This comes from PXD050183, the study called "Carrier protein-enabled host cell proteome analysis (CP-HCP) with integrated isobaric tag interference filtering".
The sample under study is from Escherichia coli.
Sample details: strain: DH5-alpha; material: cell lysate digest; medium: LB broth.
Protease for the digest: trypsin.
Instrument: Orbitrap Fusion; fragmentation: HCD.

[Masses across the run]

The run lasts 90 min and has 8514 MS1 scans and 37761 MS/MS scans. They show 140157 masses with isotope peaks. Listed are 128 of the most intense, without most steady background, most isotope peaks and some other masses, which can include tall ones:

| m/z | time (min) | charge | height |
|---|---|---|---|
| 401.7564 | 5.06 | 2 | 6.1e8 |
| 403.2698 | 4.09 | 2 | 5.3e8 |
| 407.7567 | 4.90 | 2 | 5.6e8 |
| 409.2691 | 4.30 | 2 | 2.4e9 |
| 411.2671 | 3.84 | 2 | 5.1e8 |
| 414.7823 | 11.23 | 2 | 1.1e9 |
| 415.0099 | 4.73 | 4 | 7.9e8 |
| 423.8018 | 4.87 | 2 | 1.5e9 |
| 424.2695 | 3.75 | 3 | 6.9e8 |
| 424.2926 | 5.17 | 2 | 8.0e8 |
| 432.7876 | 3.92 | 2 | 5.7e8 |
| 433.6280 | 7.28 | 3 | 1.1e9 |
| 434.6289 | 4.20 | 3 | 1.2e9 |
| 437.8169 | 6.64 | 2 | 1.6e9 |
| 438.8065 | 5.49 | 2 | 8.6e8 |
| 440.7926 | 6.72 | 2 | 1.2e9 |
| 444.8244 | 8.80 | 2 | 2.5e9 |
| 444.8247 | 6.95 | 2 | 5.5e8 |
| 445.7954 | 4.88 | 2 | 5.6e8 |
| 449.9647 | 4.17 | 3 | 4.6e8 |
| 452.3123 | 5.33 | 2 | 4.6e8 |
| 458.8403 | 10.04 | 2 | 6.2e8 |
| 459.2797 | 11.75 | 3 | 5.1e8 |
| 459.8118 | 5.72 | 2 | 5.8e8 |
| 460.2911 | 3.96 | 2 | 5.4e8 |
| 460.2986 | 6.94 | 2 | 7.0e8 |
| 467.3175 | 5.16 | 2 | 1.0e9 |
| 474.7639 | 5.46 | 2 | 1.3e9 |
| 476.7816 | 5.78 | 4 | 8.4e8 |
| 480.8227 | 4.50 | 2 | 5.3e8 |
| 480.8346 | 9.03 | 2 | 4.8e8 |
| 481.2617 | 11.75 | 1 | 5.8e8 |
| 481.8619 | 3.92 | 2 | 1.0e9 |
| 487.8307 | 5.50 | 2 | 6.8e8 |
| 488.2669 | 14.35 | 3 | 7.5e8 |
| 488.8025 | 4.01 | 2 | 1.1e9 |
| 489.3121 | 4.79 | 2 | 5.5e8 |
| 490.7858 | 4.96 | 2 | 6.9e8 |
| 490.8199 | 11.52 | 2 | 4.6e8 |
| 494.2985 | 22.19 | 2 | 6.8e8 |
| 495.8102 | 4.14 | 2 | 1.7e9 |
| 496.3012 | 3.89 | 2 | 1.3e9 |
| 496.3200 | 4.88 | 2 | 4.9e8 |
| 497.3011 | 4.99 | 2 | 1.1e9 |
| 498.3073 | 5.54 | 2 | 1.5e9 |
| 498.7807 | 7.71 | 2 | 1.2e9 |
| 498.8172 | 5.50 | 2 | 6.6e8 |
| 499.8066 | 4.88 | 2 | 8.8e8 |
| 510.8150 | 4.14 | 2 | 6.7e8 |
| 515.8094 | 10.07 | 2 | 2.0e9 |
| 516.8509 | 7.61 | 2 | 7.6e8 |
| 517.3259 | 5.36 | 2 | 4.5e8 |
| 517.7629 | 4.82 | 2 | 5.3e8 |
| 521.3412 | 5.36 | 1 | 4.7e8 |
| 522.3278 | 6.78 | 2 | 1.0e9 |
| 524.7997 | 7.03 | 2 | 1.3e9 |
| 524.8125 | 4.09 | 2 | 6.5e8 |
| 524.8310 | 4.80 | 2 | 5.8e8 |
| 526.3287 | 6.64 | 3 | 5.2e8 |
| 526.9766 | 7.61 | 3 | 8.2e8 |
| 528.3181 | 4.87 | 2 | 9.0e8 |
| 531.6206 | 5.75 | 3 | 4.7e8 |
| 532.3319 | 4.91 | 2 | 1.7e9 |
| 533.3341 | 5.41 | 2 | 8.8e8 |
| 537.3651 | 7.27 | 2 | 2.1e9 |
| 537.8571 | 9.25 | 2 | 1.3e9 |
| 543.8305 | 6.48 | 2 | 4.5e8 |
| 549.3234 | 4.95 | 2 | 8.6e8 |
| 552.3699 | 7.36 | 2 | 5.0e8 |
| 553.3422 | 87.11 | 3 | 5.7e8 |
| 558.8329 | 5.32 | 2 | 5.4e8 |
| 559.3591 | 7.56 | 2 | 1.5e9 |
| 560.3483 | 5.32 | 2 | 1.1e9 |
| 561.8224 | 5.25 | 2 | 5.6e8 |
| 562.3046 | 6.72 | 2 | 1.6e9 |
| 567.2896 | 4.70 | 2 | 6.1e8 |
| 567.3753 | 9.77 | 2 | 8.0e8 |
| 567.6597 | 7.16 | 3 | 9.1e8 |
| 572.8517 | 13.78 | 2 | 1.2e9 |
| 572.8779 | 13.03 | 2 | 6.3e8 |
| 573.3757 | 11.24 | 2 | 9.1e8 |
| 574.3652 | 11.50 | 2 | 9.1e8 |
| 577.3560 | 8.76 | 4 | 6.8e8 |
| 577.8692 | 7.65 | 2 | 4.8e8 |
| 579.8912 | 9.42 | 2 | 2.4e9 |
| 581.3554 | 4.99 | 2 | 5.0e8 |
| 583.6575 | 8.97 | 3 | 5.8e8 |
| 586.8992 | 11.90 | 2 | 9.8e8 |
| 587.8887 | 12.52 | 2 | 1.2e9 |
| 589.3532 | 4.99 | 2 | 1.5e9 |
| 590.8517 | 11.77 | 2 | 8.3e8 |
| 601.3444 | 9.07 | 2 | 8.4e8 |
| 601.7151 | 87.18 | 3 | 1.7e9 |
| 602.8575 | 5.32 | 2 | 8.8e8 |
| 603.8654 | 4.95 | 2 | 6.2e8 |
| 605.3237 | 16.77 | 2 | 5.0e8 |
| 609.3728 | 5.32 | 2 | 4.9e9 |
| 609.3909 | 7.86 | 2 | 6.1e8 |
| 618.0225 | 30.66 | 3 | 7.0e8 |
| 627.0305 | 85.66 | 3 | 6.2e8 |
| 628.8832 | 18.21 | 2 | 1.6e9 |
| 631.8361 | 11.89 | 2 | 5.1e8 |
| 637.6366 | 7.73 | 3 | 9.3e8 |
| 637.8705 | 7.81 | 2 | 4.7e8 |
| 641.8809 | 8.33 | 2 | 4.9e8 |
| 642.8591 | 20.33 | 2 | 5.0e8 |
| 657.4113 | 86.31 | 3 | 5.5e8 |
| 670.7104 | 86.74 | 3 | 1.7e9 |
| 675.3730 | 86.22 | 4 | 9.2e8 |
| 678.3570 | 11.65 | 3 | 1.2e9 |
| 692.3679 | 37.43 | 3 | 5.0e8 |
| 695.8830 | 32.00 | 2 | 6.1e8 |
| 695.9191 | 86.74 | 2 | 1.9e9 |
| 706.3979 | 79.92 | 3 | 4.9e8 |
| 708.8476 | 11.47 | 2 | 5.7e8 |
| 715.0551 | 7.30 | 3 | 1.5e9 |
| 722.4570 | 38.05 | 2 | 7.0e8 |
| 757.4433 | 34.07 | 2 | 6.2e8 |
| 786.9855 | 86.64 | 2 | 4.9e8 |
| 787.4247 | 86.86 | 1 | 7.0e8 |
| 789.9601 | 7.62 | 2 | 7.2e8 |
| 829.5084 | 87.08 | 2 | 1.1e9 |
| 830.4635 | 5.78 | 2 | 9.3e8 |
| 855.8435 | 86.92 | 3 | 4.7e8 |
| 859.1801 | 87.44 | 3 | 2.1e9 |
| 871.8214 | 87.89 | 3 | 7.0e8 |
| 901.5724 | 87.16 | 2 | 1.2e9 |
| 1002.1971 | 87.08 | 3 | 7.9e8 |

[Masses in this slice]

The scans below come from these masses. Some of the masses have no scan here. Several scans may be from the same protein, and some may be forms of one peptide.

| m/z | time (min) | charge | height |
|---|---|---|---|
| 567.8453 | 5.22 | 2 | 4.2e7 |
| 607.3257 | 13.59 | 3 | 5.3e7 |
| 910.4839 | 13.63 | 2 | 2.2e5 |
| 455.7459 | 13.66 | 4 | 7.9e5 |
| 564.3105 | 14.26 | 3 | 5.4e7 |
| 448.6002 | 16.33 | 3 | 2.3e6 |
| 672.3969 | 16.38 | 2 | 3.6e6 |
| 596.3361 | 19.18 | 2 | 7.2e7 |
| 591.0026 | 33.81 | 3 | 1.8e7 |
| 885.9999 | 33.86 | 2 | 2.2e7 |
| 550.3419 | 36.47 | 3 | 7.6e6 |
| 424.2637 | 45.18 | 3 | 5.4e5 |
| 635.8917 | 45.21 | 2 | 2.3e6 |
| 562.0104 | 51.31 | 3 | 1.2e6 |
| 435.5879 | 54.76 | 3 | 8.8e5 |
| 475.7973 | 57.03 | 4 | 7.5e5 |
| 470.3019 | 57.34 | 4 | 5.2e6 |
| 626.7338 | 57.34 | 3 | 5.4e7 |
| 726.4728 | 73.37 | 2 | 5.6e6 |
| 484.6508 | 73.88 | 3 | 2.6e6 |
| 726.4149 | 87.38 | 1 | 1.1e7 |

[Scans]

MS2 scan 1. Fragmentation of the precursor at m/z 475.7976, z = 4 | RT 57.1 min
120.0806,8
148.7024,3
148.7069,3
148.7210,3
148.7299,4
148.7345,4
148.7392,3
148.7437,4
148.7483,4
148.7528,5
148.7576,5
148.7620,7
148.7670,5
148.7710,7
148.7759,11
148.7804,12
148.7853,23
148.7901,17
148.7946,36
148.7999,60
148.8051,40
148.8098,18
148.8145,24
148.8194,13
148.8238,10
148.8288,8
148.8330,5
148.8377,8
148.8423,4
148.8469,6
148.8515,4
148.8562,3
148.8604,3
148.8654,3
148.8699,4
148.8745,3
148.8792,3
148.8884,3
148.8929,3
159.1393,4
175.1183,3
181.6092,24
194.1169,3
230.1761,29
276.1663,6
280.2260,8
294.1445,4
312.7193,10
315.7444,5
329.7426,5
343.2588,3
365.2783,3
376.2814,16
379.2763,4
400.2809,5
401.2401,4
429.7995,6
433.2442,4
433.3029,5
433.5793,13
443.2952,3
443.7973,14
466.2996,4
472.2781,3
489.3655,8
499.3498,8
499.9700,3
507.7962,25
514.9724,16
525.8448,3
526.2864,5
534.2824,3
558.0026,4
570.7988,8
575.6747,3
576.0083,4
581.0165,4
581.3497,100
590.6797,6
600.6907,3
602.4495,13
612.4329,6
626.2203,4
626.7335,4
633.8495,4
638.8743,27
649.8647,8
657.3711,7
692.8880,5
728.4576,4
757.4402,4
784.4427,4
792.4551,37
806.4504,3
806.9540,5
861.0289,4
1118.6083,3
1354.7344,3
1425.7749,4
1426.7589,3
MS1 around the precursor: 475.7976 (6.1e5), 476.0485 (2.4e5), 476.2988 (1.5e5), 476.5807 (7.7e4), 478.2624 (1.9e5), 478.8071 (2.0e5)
Shortlist:
1. [TMT6plex]-K[TMT6plex]AVEFQDILK[TMT6plex] with a sodium ion in place of a proton (+21.982 Da); the site is not settled (fairly confident, 90%)
From: Aspartate ammonia-lyase (aspA, Q8XDS0)
What each peak is:
mz,ion
376.2814,y1
489.3655,y2
602.4495,y3
507.7962,y6^2+
657.3711,y9^2+
329.7426,b2^2+
379.2763,b3^2+
443.7973,b4^2+
581.3497,b6^2+
649.8647,b7^2+
120.0806,immonium F

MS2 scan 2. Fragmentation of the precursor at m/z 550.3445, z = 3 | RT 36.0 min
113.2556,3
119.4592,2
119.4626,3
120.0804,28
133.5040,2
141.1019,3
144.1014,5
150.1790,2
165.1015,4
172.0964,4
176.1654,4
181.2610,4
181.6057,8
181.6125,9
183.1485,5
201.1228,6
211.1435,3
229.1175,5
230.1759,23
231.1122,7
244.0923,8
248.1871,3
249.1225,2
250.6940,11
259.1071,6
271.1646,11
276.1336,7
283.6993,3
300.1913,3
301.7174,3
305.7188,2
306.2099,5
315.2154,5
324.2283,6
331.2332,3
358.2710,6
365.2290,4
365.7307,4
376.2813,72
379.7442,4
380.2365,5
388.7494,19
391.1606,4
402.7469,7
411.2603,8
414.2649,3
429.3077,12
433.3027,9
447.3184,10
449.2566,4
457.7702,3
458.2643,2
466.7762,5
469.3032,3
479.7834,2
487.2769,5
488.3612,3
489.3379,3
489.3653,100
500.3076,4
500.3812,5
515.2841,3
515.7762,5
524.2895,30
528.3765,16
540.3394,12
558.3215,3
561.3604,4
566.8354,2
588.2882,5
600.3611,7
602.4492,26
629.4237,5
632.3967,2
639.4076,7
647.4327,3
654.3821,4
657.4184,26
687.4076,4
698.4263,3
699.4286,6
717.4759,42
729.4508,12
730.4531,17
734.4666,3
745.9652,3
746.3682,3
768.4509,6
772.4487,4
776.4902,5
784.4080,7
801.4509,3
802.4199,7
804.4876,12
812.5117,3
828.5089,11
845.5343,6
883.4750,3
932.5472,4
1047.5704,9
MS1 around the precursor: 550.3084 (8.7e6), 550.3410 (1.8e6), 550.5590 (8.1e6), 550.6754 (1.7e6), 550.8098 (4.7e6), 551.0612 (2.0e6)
Compared with scan 1, this peptide measures about 251.15 Da lighter. Shared peaks include scan 1's y1, y2 and y3. Shifted by that mass, divided by the ion's charge: that scan's b7^2+ to 524.2895.
Shortlist:
1. K[TMT6plex]AVEFQDILK[TMT6plex] (fairly confident, 85%)
2. [TMT6plex]-KAVEFQDILK[TMT6plex] (doubtful, 10%)
From: Aspartate ammonia-lyase (aspA, Q8XDS0)
What each peak is for the leading candidate:
mz,ion
376.2813,y1
489.3653,y2
602.4492,y3
717.4759,y4
845.5343,y5
429.3077,b2
528.3765,b3
657.4184,b4
804.4876,b5
402.7469,b5^2+
932.5472,b6
466.7762,b6^2+
1047.5704,b7
524.2895,b7^2+
828.5089,y5-17
414.2649,y5-18^2+
639.4076,b4-18
457.7702,b6-18^2+
458.2643,b6-17^2+
515.2841,b7-18^2+
515.7762,b7-17^2+
500.3812,a3
629.4237,a4
776.4902,a5
244.0923,internal QD
120.0804,immonium F

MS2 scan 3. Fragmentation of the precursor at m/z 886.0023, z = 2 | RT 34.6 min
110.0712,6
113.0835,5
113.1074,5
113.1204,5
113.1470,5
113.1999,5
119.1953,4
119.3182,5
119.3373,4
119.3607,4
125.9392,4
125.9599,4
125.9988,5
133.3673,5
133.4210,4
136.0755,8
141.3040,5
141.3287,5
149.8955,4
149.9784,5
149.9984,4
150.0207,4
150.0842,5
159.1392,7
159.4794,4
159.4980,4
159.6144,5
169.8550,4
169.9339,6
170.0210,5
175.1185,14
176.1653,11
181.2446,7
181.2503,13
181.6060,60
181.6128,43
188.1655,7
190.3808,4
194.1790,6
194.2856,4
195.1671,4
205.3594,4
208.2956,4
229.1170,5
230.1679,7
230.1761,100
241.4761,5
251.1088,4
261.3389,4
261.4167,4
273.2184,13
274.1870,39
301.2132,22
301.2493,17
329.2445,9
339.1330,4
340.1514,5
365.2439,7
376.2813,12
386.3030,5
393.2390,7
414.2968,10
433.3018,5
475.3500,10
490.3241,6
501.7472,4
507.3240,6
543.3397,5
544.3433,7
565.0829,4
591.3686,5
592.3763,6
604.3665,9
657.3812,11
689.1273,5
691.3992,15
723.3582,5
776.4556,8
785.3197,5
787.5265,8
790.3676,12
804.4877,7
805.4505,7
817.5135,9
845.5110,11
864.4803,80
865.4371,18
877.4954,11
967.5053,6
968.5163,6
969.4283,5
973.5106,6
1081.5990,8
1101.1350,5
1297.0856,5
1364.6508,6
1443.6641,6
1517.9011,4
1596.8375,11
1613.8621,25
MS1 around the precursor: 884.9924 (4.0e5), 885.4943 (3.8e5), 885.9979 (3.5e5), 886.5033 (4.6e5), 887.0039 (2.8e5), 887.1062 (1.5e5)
Shortlist:
1. [TMT6plex]-AIENFYISNNK[TMT6plex] (fairly confident, 90%)
From: Aspartate ammonia-lyase (aspA, Q8XDS0)
What each peak is:
mz,ion
376.2813,y1
490.3241,y2
604.3665,y3
691.3992,y4
804.4877,y5
301.2132,b1
414.2968,b2
543.3397,b3
657.3812,b4
967.5053,b6
273.2184,a1
386.3030,a2
877.4954,prec-17^2+
136.0755,immonium Y
968.5163,b6 isotope

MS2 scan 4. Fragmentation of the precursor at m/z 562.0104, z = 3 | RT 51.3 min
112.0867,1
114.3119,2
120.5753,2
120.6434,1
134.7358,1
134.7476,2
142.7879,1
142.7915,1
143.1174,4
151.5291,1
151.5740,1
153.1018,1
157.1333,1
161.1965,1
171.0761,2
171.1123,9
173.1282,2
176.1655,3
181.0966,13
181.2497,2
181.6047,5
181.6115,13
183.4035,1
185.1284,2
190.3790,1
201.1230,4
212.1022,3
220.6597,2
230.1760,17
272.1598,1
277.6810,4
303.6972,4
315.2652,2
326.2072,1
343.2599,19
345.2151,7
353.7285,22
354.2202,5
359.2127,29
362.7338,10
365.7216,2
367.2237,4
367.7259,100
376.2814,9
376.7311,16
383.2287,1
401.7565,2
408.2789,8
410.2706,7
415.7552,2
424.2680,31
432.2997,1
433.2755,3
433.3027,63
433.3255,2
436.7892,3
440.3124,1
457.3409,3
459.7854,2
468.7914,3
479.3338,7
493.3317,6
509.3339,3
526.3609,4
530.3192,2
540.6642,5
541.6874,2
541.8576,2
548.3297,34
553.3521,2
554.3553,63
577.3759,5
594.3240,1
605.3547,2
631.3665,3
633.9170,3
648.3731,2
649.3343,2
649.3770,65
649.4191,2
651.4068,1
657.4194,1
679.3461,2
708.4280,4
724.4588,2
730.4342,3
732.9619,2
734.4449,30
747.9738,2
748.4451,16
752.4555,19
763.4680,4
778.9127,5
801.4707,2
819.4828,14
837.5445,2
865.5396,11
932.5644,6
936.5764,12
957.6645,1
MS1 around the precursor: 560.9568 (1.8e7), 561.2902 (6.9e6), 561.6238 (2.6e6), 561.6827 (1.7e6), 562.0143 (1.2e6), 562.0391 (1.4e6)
Shortlist:
1. [TMT6plex]-LPNPTLAVTDGK[TMT6plex] (confident, 99%)
From: Protein YecM (yecM, P52007)
What each peak is:
mz,ion
376.2814,y1
433.3027,y2
548.3297,y3
649.3770,y4
748.4451,y5
819.4828,y6
932.5644,y7
343.2599,b1
440.3124,b2
554.3553,b3
651.4068,b4
752.4555,b5
865.5396,b6
936.5764,b7
530.3192,y3-18
631.3665,y4-18
730.4342,y5-18
365.7216,y5-18^2+
801.4707,y6-18
734.4449,b5-18
315.2652,a1
526.3609,a3
724.4588,a5
837.5445,a6
143.1174,internal AV-28
157.1333,internal LA-28
171.1123,internal AV
173.1282,internal VT-28
185.1284,internal LA
201.1230,internal VT
383.2287,internal PTLA

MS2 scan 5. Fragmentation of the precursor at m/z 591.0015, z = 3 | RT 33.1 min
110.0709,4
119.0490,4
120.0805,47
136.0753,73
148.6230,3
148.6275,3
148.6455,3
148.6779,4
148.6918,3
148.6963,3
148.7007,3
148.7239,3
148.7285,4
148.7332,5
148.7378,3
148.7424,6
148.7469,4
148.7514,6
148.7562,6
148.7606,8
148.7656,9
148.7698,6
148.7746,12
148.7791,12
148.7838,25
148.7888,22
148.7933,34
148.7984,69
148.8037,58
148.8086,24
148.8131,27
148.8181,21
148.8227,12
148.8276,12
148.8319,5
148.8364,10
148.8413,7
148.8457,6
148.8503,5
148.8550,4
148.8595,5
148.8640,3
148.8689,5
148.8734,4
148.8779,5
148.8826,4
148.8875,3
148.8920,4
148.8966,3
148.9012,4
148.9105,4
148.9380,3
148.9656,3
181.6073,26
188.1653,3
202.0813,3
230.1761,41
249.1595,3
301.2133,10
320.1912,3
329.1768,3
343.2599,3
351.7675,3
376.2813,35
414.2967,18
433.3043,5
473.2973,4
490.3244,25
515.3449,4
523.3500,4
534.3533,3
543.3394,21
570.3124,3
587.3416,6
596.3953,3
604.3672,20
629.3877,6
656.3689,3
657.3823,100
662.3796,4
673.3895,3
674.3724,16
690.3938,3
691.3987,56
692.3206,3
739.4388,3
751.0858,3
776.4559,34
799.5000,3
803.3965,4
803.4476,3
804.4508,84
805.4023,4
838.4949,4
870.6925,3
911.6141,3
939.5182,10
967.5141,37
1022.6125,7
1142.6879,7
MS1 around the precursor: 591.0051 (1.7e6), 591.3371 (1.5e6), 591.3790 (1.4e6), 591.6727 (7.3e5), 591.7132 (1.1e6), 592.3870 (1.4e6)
Same neutral mass as scan 3, in a different charge state, but 2 min earlier. Recurring here: that scan's b2, b3, b4, b6, y1, y2, y3 and y4.
Shortlist:
1. [TMT6plex]-AIENFYISNNK[TMT6plex] (confident, 99%)
From: Aspartate ammonia-lyase (aspA, Q8XDS0)
What each peak is:
mz,ion
376.2813,y1
490.3244,y2
604.3672,y3
691.3987,y4
301.2133,b1
414.2967,b2
543.3394,b3
657.3823,b4
804.4508,b5
967.5141,b6
473.2973,y2-17
587.3416,y3-17
673.3895,y4-18
674.3724,y4-17
515.3449,a3
629.3877,a4
776.4559,a5
939.5182,a6
120.0805,immonium F
136.0753,immonium Y

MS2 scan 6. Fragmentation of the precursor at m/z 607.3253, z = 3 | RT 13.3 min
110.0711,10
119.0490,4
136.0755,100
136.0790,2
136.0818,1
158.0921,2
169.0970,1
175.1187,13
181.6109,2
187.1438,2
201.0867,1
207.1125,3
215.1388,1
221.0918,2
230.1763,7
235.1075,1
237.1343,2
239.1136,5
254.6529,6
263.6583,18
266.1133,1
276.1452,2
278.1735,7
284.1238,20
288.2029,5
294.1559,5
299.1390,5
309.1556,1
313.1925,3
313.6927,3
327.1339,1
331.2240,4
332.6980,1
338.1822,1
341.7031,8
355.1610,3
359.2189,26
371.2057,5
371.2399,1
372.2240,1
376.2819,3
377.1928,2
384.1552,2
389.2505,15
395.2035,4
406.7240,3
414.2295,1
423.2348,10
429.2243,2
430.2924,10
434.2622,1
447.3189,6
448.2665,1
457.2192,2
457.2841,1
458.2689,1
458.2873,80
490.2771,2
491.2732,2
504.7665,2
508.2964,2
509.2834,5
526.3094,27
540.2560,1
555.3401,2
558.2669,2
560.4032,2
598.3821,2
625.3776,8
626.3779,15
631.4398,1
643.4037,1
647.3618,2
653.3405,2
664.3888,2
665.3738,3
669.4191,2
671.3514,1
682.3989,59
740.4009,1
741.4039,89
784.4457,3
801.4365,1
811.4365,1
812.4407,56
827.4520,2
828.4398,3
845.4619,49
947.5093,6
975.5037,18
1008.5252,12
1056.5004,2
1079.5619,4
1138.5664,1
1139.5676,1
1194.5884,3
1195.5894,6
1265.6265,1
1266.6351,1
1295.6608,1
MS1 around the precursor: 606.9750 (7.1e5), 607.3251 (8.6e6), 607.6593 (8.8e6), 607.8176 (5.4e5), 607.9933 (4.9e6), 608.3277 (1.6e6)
Shortlist:
1. [TMT6plex]-EVPADAYYGVHTLR (confident, 99%)
From: Aspartate ammonia-lyase (aspA, Q8XDS0)
What each peak is:
mz,ion
175.1187,y1
288.2029,y2
389.2505,y3
526.3094,y4
263.6583,y4^2+
625.3776,y5
313.1925,y5^2+
682.3989,y6
341.7031,y6^2+
845.4619,y7
423.2348,y7^2+
1008.5252,y8
504.7665,y8^2+
1079.5619,y9
1194.5884,y10
1265.6265,y11
741.4039,b5
812.4407,b6
975.5037,b7
1138.5664,b8
1195.5894,b9
158.0921,y1-17
371.2399,y3-18
372.2240,y3-17
508.2964,y4-18
509.2834,y4-17
254.6529,y4-18^2+
664.3888,y6-18
665.3738,y6-17
332.6980,y6-18^2+
827.4520,y7-18
828.4398,y7-17
414.2295,y7-18^2+
947.5093,a7
169.0970,internal PA
187.1438,internal TL-28
207.1125,internal AY-28
215.1388,internal TL
221.0918,internal YG
235.1075,internal AY
237.1343,internal VH
239.1136,internal HT
284.1238,internal PAD
294.1559,internal GVH
299.1390,internal YY-28
327.1339,internal YY
338.1822,internal VHT
355.1610,internal PADA
384.1552,internal YYG
395.2035,internal GVHT
457.2192,internal YGVH
110.0711,immonium H
136.0755,immonium Y
1139.5676,b8 isotope
1266.6351,y11 isotope

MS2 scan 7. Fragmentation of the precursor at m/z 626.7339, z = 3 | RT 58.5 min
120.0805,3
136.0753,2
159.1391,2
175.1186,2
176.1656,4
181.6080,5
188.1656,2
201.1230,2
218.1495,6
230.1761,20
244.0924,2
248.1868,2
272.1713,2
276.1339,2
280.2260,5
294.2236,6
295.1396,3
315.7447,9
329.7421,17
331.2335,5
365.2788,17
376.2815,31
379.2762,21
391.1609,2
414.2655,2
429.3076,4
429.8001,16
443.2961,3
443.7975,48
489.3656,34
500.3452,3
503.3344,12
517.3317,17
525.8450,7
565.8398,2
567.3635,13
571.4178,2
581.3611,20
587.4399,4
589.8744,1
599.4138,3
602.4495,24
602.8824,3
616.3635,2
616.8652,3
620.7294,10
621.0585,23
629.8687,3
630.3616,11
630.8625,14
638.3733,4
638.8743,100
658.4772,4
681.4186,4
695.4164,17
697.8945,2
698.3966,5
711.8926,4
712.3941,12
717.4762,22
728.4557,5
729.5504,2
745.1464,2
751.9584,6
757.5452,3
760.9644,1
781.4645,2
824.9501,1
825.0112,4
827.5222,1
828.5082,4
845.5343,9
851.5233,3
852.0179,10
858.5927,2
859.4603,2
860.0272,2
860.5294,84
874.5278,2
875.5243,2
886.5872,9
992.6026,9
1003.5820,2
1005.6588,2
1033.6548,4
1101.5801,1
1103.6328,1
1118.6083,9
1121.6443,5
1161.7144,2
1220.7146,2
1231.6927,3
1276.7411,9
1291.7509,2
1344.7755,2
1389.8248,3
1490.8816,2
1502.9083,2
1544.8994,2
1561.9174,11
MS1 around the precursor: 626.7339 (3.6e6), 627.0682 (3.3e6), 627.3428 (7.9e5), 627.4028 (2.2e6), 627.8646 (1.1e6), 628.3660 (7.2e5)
Against scan 2, this peptide measures about 229.17 Da heavier. Recurring here: that scan's y1, y2, y3, y4 and y5. Shifted by that mass, divided by the ion's charge: that scan's b2 to 658.4772, b3 to 757.5452, b4 to 886.5872, b5 to 1033.6548, b5^2+ to 517.3317.
Shortlist:
1. [TMT6plex]-K[TMT6plex]AVEFQDILK[TMT6plex] (confident, 99%)
From: Aspartate ammonia-lyase (aspA, Q8XDS0)
What each peak is:
mz,ion
376.2815,y1
489.3656,y2
602.4495,y3
717.4762,y4
845.5343,y5
992.6026,y6
1121.6443,y7
1220.7146,y8
1291.7509,y9
587.4399,b1
294.2236,b1^2+
658.4772,b2
329.7421,b2^2+
757.5452,b3
379.2762,b3^2+
886.5872,b4
443.7975,b4^2+
1033.6548,b5
517.3317,b5^2+
1161.7144,b6
581.3611,b6^2+
1276.7411,b7
638.8743,b7^2+
1389.8248,b8
695.4164,b8^2+
1502.9083,b9
751.9584,b9^2+
827.5222,y5-18
828.5082,y5-17
414.2655,y5-18^2+
1103.6328,y7-18
629.8687,b7-18^2+
630.3616,b7-17^2+
729.5504,a3
858.5927,a4
1005.6588,a5
620.7294,prec-18^3+
621.0585,prec-17^3+
120.0805,immonium F
630.8625,b7-17^2+ isotope

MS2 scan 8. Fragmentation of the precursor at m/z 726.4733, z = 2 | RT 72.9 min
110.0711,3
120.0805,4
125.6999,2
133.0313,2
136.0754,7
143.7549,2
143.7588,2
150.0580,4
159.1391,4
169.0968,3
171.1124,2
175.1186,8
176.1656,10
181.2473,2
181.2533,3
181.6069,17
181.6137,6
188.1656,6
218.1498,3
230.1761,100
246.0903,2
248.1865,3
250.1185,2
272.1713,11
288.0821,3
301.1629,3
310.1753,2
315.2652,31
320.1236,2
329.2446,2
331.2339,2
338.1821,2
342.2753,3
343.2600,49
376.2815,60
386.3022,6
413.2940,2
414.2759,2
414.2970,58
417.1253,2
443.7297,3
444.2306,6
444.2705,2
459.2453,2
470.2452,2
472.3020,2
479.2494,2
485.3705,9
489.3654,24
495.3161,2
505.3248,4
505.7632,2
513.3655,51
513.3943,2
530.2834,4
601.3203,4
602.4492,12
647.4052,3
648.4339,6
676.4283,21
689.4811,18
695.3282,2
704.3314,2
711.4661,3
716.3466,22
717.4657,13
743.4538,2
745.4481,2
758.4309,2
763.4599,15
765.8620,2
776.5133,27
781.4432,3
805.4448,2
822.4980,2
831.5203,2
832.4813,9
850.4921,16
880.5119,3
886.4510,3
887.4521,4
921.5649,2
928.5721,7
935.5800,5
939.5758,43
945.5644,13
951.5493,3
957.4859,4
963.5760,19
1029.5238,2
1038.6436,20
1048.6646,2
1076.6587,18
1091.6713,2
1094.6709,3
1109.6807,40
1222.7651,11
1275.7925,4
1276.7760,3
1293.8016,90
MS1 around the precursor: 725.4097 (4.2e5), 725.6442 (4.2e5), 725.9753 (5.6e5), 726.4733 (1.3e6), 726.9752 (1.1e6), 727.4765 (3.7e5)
Shortlist:
1. [TMT6plex]-IAVYSSLIK[TMT6plex] (confident, 99%)
From: Aspartate ammonia-lyase (aspA, Q8XDS0)
What each peak is:
mz,ion
376.2815,y1
489.3654,y2
602.4492,y3
689.4811,y4
776.5133,y5
939.5758,y6
1038.6436,y7
1109.6807,y8
343.2600,b1
414.2970,b2
513.3655,b3
676.4283,b4
763.4599,b5
850.4921,b6
963.5760,b7
1076.6587,b8
921.5649,y6-18
1091.6713,y8-18
745.4481,b5-18
832.4813,b6-18
945.5644,b7-18
315.2652,a1
386.3022,a2
485.3705,a3
648.4339,a4
822.4980,a6
935.5800,a7
1048.6646,a8
717.4657,prec-18^2+
171.1124,internal AV
136.0754,immonium Y
Likely also present: [TMT6plex]-NDAADLGAAGGM[Oxidation]GGMGGMGGMM, 3+, precursor 725.31. Ions: y1 150.0580, b2 459.2453, b3 530.2834, b4 601.3203, b5 716.3466, b7 886.4510, b8 957.4859

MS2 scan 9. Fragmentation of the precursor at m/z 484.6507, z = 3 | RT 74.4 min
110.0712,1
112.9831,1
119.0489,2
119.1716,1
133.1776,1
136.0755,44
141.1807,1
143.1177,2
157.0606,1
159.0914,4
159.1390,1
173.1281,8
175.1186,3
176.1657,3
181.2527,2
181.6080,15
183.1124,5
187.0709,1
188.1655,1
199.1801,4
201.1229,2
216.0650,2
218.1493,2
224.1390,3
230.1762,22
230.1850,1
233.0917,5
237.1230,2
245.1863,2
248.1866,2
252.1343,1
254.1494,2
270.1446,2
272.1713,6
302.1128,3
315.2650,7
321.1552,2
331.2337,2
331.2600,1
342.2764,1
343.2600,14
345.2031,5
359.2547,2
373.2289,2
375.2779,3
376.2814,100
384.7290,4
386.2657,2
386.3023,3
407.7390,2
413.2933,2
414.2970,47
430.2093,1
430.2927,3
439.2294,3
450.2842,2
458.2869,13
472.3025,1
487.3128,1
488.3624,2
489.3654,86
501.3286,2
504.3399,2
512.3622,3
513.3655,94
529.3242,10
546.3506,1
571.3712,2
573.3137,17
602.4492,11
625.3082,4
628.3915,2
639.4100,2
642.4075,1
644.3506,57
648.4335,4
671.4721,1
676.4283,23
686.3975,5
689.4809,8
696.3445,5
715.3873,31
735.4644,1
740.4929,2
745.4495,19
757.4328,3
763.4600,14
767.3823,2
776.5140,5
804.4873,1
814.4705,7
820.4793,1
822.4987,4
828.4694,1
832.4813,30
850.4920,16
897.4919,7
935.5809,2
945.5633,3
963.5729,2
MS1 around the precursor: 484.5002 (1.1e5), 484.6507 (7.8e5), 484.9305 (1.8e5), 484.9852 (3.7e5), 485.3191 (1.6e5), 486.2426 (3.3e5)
Same neutral mass as scan 8, in a different charge state, but 2 min later. Shared peaks include scan 8's b5, b6, b7, y1, y2, y3, y4 and y5.
Shortlist:
1. [TMT6plex]-IAVYSSLIK[TMT6plex] (confident, 99%)
From: Aspartate ammonia-lyase (aspA, Q8XDS0)
What each peak is:
mz,ion
376.2814,y1
489.3654,y2
245.1863,y2^2+
602.4492,y3
689.4809,y4
776.5140,y5
343.2600,b1
414.2970,b2
513.3655,b3
676.4283,b4
763.4600,b5
850.4920,b6
963.5729,b7
359.2547,y1-17
671.4721,y4-18
546.3506,y8-18^2+
745.4495,b5-18
832.4813,b6-18
945.5633,b7-18
315.2650,a1
386.3023,a2
648.4335,a4
735.4644,a5
822.4987,a6
935.5809,a7
136.0755,immonium Y

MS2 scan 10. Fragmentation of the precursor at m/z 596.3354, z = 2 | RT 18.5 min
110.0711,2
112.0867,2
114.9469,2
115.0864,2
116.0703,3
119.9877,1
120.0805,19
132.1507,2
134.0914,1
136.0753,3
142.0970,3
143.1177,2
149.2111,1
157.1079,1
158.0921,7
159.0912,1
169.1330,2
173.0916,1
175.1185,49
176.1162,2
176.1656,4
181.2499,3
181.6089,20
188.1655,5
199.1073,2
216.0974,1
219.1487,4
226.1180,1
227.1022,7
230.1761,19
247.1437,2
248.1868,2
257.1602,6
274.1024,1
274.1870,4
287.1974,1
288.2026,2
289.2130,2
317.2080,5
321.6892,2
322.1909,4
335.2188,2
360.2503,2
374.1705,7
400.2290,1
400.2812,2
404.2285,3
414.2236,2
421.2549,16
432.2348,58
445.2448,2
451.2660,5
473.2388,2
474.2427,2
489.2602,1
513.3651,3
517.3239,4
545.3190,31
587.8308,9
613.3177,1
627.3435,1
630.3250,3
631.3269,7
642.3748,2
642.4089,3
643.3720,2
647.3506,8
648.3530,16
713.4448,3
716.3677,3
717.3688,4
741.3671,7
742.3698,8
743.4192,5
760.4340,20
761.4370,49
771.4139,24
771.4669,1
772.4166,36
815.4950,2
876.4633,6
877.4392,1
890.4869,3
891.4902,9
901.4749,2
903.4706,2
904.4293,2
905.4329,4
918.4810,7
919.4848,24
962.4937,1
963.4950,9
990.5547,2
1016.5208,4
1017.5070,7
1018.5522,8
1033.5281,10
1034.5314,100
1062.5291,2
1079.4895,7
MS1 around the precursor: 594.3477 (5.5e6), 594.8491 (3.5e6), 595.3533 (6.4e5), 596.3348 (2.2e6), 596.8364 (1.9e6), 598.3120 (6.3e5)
Shortlist:
1. [TMT6plex]-SDIPEFVR (confident, 99%)
From: Aspartate ammonia-lyase (aspA, Q8XDS0)
What each peak is:
mz,ion
175.1185,y1
274.1870,y2
421.2549,y3
647.3506,y5
760.4340,y6
317.2080,b1
432.2348,b2
545.3190,b3
642.3748,b4
771.4139,b5
918.4810,b6
157.1079,y1-18
158.0921,y1-17
257.1602,y2-17
630.3250,y5-17
743.4192,y6-17
414.2236,b2-18
289.2130,a1
404.2285,a2
517.3239,a3
890.4869,a6
374.1705,internal PEF
473.2388,internal PEFV
112.0867,immonium R-17
120.0805,immonium F

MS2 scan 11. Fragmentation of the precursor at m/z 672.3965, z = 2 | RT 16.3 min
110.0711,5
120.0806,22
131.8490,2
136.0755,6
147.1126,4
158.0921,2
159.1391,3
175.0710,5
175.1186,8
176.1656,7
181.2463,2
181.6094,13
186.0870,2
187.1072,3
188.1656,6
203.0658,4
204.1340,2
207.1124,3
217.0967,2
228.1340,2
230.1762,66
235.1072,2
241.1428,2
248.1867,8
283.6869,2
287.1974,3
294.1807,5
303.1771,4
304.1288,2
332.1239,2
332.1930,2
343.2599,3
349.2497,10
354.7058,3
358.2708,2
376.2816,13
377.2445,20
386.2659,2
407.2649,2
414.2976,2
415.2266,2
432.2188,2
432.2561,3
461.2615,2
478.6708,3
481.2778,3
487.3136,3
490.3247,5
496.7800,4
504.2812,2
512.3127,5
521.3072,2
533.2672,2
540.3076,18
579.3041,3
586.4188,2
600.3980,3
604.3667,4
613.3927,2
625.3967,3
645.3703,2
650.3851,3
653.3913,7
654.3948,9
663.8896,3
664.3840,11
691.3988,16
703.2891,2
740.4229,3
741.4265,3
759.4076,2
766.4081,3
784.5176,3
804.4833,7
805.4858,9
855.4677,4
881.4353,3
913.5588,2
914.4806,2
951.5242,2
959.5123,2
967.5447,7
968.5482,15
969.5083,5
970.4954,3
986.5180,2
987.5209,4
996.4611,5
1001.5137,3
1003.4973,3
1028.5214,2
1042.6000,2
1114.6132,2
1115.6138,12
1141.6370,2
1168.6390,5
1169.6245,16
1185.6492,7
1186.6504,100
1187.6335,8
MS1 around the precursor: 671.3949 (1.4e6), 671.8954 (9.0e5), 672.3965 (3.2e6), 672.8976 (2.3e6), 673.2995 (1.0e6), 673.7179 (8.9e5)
Relative to scan 5, the neutral mass is about 427.20 Da lighter. Shared peaks include that scan's y1, y2, y3 and y4. Shifted by that mass: scan 5's b5 to 377.2445 (b1 here), b6 to 540.3076 (b2 here).
Shortlist:
1. [TMT6plex]-FYISNNK[TMT6plex] (confident, 99%)
From: Aspartate ammonia-lyase (aspA, Q8XDS0)
What each peak is:
mz,ion
376.2816,y1
490.3247,y2
604.3667,y3
691.3988,y4
804.4833,y5
967.5447,y6
377.2445,b1
540.3076,b2
653.3913,b3
740.4229,b4
358.2708,y1-18
349.2497,a1
512.3127,a2
625.3967,a3
663.8896,prec-17^2+
120.0806,immonium F
136.0755,immonium Y

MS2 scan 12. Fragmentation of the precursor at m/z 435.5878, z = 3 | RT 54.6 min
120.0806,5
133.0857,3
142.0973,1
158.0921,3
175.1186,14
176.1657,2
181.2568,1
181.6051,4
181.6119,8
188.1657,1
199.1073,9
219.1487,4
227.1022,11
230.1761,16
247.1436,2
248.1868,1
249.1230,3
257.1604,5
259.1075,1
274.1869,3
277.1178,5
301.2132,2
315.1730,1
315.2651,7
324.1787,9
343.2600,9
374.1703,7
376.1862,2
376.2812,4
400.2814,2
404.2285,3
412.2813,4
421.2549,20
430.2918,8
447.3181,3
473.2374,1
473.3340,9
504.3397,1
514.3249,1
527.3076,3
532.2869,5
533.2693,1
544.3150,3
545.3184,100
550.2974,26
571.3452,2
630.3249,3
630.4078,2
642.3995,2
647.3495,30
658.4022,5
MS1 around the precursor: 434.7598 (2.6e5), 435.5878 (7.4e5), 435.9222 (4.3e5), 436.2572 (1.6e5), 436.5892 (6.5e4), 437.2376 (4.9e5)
Relative to scan 10, this peptide measures about 113.09 Da heavier. Recurring here: scan 10's y1, y2, y3 and y5. Shifted by that mass: scan 10's b3 to 658.4022 (b4 here).
Shortlist:
1. [TMT6plex]-ISDIPEFVR (confident, 99%)
From: Aspartate ammonia-lyase (aspA, Q8XDS0)
What each peak is:
mz,ion
175.1186,y1
274.1869,y2
421.2549,y3
550.2974,y4
647.3495,y5
324.1787,y5^2+
658.4022,b4
158.0921,y1-17
257.1604,y2-17
404.2285,y3-17
532.2869,y4-18
533.2693,y4-17
630.3249,y5-17
315.1730,y5-18^2+
473.2374,y8-17^2+
199.1073,internal PE-28
219.1487,internal FV-28
227.1022,internal PE
247.1436,internal FV
249.1230,internal EF-28
259.1075,internal EF-18
277.1178,internal EF
374.1703,internal PEF
376.1862,internal EFV
120.0806,immonium F

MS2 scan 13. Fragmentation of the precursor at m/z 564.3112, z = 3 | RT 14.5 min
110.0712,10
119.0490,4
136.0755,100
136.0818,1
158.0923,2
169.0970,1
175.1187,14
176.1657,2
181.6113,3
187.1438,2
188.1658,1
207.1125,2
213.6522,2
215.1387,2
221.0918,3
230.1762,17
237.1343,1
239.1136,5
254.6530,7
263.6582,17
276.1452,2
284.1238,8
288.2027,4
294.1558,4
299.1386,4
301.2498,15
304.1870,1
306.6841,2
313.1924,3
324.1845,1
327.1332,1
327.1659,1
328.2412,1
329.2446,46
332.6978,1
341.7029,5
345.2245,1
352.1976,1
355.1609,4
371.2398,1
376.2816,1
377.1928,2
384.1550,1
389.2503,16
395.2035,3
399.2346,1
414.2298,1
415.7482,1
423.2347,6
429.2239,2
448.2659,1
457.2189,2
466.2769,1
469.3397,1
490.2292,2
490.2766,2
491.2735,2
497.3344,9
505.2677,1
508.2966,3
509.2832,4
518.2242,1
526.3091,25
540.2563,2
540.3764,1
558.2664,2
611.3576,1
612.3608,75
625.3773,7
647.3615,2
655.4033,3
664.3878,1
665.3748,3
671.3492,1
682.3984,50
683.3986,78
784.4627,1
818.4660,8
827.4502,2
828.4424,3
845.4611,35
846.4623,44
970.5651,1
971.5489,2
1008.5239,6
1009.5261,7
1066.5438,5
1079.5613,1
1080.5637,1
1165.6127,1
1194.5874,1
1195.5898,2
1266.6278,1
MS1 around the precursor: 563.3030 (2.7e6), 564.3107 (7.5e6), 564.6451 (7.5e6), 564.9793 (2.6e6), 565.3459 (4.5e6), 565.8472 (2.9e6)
Against scan 6, the neutral mass is about 129.04 Da lighter. Shared peaks include scan 6's y5^2+, y6, y6^2+, y7, y7^2+, y8, y9 and y10. Moved by the same mass: scan 6's b5 to 612.3608 (b4 here), b6 to 683.3986 (b5 here), b7 to 846.4623 (b6 here), b8 to 1009.5261 (b7 here), b9 to 1066.5438 (b8 here).
Shortlist:
1. [TMT6plex]-VPADAYYGVHTLR (confident, 99%)
From: Aspartate ammonia-lyase (aspA, Q8XDS0)
What each peak is:
mz,ion
175.1187,y1
288.2027,y2
389.2503,y3
526.3091,y4
263.6582,y4^2+
625.3773,y5
313.1924,y5^2+
682.3984,y6
341.7029,y6^2+
845.4611,y7
423.2347,y7^2+
1008.5239,y8
1079.5613,y9
1194.5874,y10
612.3608,b4
683.3986,b5
846.4623,b6
1009.5261,b7
1066.5438,b8
1165.6127,b9
158.0923,y1-17
371.2398,y3-18
508.2966,y4-18
509.2832,y4-17
254.6530,y4-18^2+
304.1870,y5-18^2+
664.3878,y6-18
332.6978,y6-18^2+
827.4502,y7-18
414.2298,y7-18^2+
665.3748,b5-18
828.4424,b6-18
818.4660,a6
169.0970,internal PA
187.1438,internal TL-28
215.1387,internal TL
221.0918,internal YG
237.1343,internal VH
239.1136,internal HT
284.1238,internal PAD
294.1558,internal GVH
299.1386,internal YY-28
327.1332,internal YY
352.1976,internal HTL
355.1609,internal PADA
384.1550,internal YYG
395.2035,internal GVHT
457.2189,internal YGVH
518.2242,internal PADAY
110.0712,immonium H
136.0755,immonium Y
1080.5637,y9 isotope
1195.5898,y10 isotope

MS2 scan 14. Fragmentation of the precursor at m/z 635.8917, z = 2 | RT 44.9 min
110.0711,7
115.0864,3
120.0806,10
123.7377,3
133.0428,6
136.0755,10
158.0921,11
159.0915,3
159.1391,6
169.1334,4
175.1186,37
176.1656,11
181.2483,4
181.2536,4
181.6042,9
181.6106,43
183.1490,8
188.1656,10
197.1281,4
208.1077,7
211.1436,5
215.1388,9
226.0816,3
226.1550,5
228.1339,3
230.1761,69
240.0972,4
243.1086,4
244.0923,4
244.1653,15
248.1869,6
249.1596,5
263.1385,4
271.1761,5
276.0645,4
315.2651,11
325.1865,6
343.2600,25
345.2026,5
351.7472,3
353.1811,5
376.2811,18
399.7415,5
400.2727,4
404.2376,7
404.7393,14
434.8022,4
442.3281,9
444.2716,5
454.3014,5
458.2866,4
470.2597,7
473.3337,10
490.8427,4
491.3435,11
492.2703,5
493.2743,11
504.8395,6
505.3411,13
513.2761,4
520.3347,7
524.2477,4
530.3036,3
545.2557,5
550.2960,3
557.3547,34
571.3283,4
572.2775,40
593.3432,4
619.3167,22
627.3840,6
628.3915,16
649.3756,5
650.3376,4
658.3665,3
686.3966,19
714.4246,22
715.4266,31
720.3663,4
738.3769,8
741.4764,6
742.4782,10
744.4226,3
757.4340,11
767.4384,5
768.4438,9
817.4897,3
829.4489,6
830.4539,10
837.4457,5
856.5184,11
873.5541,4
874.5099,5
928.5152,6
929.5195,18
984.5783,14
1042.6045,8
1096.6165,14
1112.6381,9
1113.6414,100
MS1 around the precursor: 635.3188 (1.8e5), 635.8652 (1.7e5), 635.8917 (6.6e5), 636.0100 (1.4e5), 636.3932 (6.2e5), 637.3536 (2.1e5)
Shortlist:
1. [TMT6plex]-LVDAINQLR (confident, 98%)
From: Aspartate ammonia-lyase (aspA, Q8XDS0)
What each peak is:
mz,ion
175.1186,y1
530.3036,y4
714.4246,y6
829.4489,y7
928.5152,y8
343.2600,b1
442.3281,b2
557.3547,b3
628.3915,b4
741.4764,b5
158.0921,y1-17
271.1761,y2-17
513.2761,y4-17
315.2651,a1
627.3840,prec-17^2+

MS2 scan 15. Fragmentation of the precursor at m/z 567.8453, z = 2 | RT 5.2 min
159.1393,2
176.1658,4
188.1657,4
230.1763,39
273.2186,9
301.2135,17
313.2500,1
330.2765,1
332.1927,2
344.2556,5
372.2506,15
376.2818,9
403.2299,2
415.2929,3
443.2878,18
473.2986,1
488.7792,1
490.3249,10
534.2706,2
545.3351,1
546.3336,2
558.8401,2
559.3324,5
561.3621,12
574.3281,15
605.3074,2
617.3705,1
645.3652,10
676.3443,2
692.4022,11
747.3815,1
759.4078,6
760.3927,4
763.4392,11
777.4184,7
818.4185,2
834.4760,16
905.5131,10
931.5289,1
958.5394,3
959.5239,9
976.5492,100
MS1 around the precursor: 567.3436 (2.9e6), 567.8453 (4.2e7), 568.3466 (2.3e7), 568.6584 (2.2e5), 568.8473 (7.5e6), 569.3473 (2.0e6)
Shortlist:
1. [TMT6plex]-AAAMANK[TMT6plex] (confident, 99%)
From: Aspartate ammonia-lyase (aspA, Q8XDS0)
What each peak is:
mz,ion
376.2818,y1
490.3249,y2
561.3621,y3
692.4022,y4
763.4392,y5
834.4760,y6
301.2135,b1
372.2506,b2
443.2878,b3
574.3281,b4
645.3652,b5
759.4078,b6
473.2986,y2-17
273.2186,a1
344.2556,a2
415.2929,a3
546.3336,a4
617.3705,a5
558.8401,prec-18^2+
559.3324,prec-17^2+

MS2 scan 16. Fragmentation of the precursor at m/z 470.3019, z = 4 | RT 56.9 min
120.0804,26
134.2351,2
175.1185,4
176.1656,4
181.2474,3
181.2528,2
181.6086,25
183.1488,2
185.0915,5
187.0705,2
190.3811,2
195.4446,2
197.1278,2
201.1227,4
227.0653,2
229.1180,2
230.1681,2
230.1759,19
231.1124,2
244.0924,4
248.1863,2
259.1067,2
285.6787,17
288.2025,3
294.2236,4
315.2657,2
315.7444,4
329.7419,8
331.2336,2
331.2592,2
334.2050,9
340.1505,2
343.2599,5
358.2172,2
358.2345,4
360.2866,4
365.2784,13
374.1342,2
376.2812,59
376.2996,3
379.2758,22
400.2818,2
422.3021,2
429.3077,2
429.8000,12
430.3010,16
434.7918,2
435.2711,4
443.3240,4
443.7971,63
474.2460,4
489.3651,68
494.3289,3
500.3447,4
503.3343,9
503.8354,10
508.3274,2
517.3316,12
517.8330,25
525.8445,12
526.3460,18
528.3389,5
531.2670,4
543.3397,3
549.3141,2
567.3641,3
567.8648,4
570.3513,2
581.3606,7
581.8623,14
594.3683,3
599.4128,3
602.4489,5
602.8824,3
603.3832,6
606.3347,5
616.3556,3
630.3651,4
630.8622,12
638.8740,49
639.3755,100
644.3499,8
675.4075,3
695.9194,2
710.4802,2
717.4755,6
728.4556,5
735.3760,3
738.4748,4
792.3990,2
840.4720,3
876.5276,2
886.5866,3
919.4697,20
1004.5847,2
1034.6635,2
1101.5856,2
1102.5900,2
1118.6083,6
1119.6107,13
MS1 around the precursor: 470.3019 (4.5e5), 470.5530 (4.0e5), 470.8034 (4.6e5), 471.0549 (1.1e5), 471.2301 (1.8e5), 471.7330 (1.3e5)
The same neutral mass as scan 7, in a different charge state, but 2 min earlier. Recurring here: that scan's b4^2+, b5^2+, b6^2+, b7^2+, y1, y2, y3 and y4.
Shortlist:
1. [TMT6plex]-K[TMT6plex]AVEFQDILK[TMT6plex] (confident, 99%)
From: Aspartate ammonia-lyase (aspA, Q8XDS0)
What each peak is:
mz,ion
376.2812,y1
489.3651,y2
602.4489,y3
717.4755,y4
294.2236,b1^2+
329.7419,b2^2+
379.2758,b3^2+
886.5866,b4
443.7971,b4^2+
517.3316,b5^2+
581.3606,b6^2+
638.8740,b7^2+
434.7918,b4-18^2+
508.3274,b5-18^2+
630.3651,b7-17^2+
120.0804,immonium F

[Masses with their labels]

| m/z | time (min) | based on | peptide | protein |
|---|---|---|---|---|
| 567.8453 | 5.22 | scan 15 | [TMT6plex]-AAAMANK[TMT6plex] | aspA |
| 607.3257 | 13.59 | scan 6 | [TMT6plex]-EVPADAYYGVHTLR | aspA |
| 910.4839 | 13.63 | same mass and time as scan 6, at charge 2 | [TMT6plex]-EVPADAYYGVHTLR | aspA |
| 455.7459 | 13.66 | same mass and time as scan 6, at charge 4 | [TMT6plex]-EVPADAYYGVHTLR | aspA |
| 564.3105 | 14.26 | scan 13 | [TMT6plex]-VPADAYYGVHTLR | aspA |
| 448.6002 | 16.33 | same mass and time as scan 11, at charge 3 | [TMT6plex]-FYISNNK[TMT6plex] | aspA |
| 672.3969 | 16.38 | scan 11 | [TMT6plex]-FYISNNK[TMT6plex] | aspA |
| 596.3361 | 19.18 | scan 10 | [TMT6plex]-SDIPEFVR | aspA |
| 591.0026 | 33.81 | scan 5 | [TMT6plex]-AIENFYISNNK[TMT6plex] | aspA |
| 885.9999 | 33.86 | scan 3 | [TMT6plex]-AIENFYISNNK[TMT6plex] | aspA |
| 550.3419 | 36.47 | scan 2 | K[TMT6plex]AVEFQDILK[TMT6plex] (site uncertain) | aspA |
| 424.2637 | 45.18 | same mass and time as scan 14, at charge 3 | [TMT6plex]-LVDAINQLR | aspA |
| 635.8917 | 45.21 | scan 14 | [TMT6plex]-LVDAINQLR | aspA |
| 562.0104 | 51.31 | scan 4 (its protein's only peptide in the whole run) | [TMT6plex]-LPNPTLAVTDGK[TMT6plex] | yecM (rests on one peptide) |
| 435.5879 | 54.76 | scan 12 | [TMT6plex]-ISDIPEFVR | aspA |
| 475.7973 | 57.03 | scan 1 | [TMT6plex]-K[TMT6plex]AVEFQDILK[TMT6plex] plus a sodium ion in place of a proton (+21.982 Da), site not determined | aspA |
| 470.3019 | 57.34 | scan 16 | [TMT6plex]-K[TMT6plex]AVEFQDILK[TMT6plex] | aspA |
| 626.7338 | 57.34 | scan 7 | [TMT6plex]-K[TMT6plex]AVEFQDILK[TMT6plex] | aspA |
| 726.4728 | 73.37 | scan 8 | [TMT6plex]-IAVYSSLIK[TMT6plex] | aspA |
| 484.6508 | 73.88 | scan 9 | [TMT6plex]-IAVYSSLIK[TMT6plex] | aspA |
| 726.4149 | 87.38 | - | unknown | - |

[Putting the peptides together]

- Scans 1, 2, 3, 5, 6, 7, 8, 9, 10, 11, 12, 13, 14, 15 and 16: 10 peptides of Aspartate ammonia-lyase (aspA, Q8XDS0). These scans cover residues 16-49, 57-63, 154-171 and 177-186 of its 478 residues.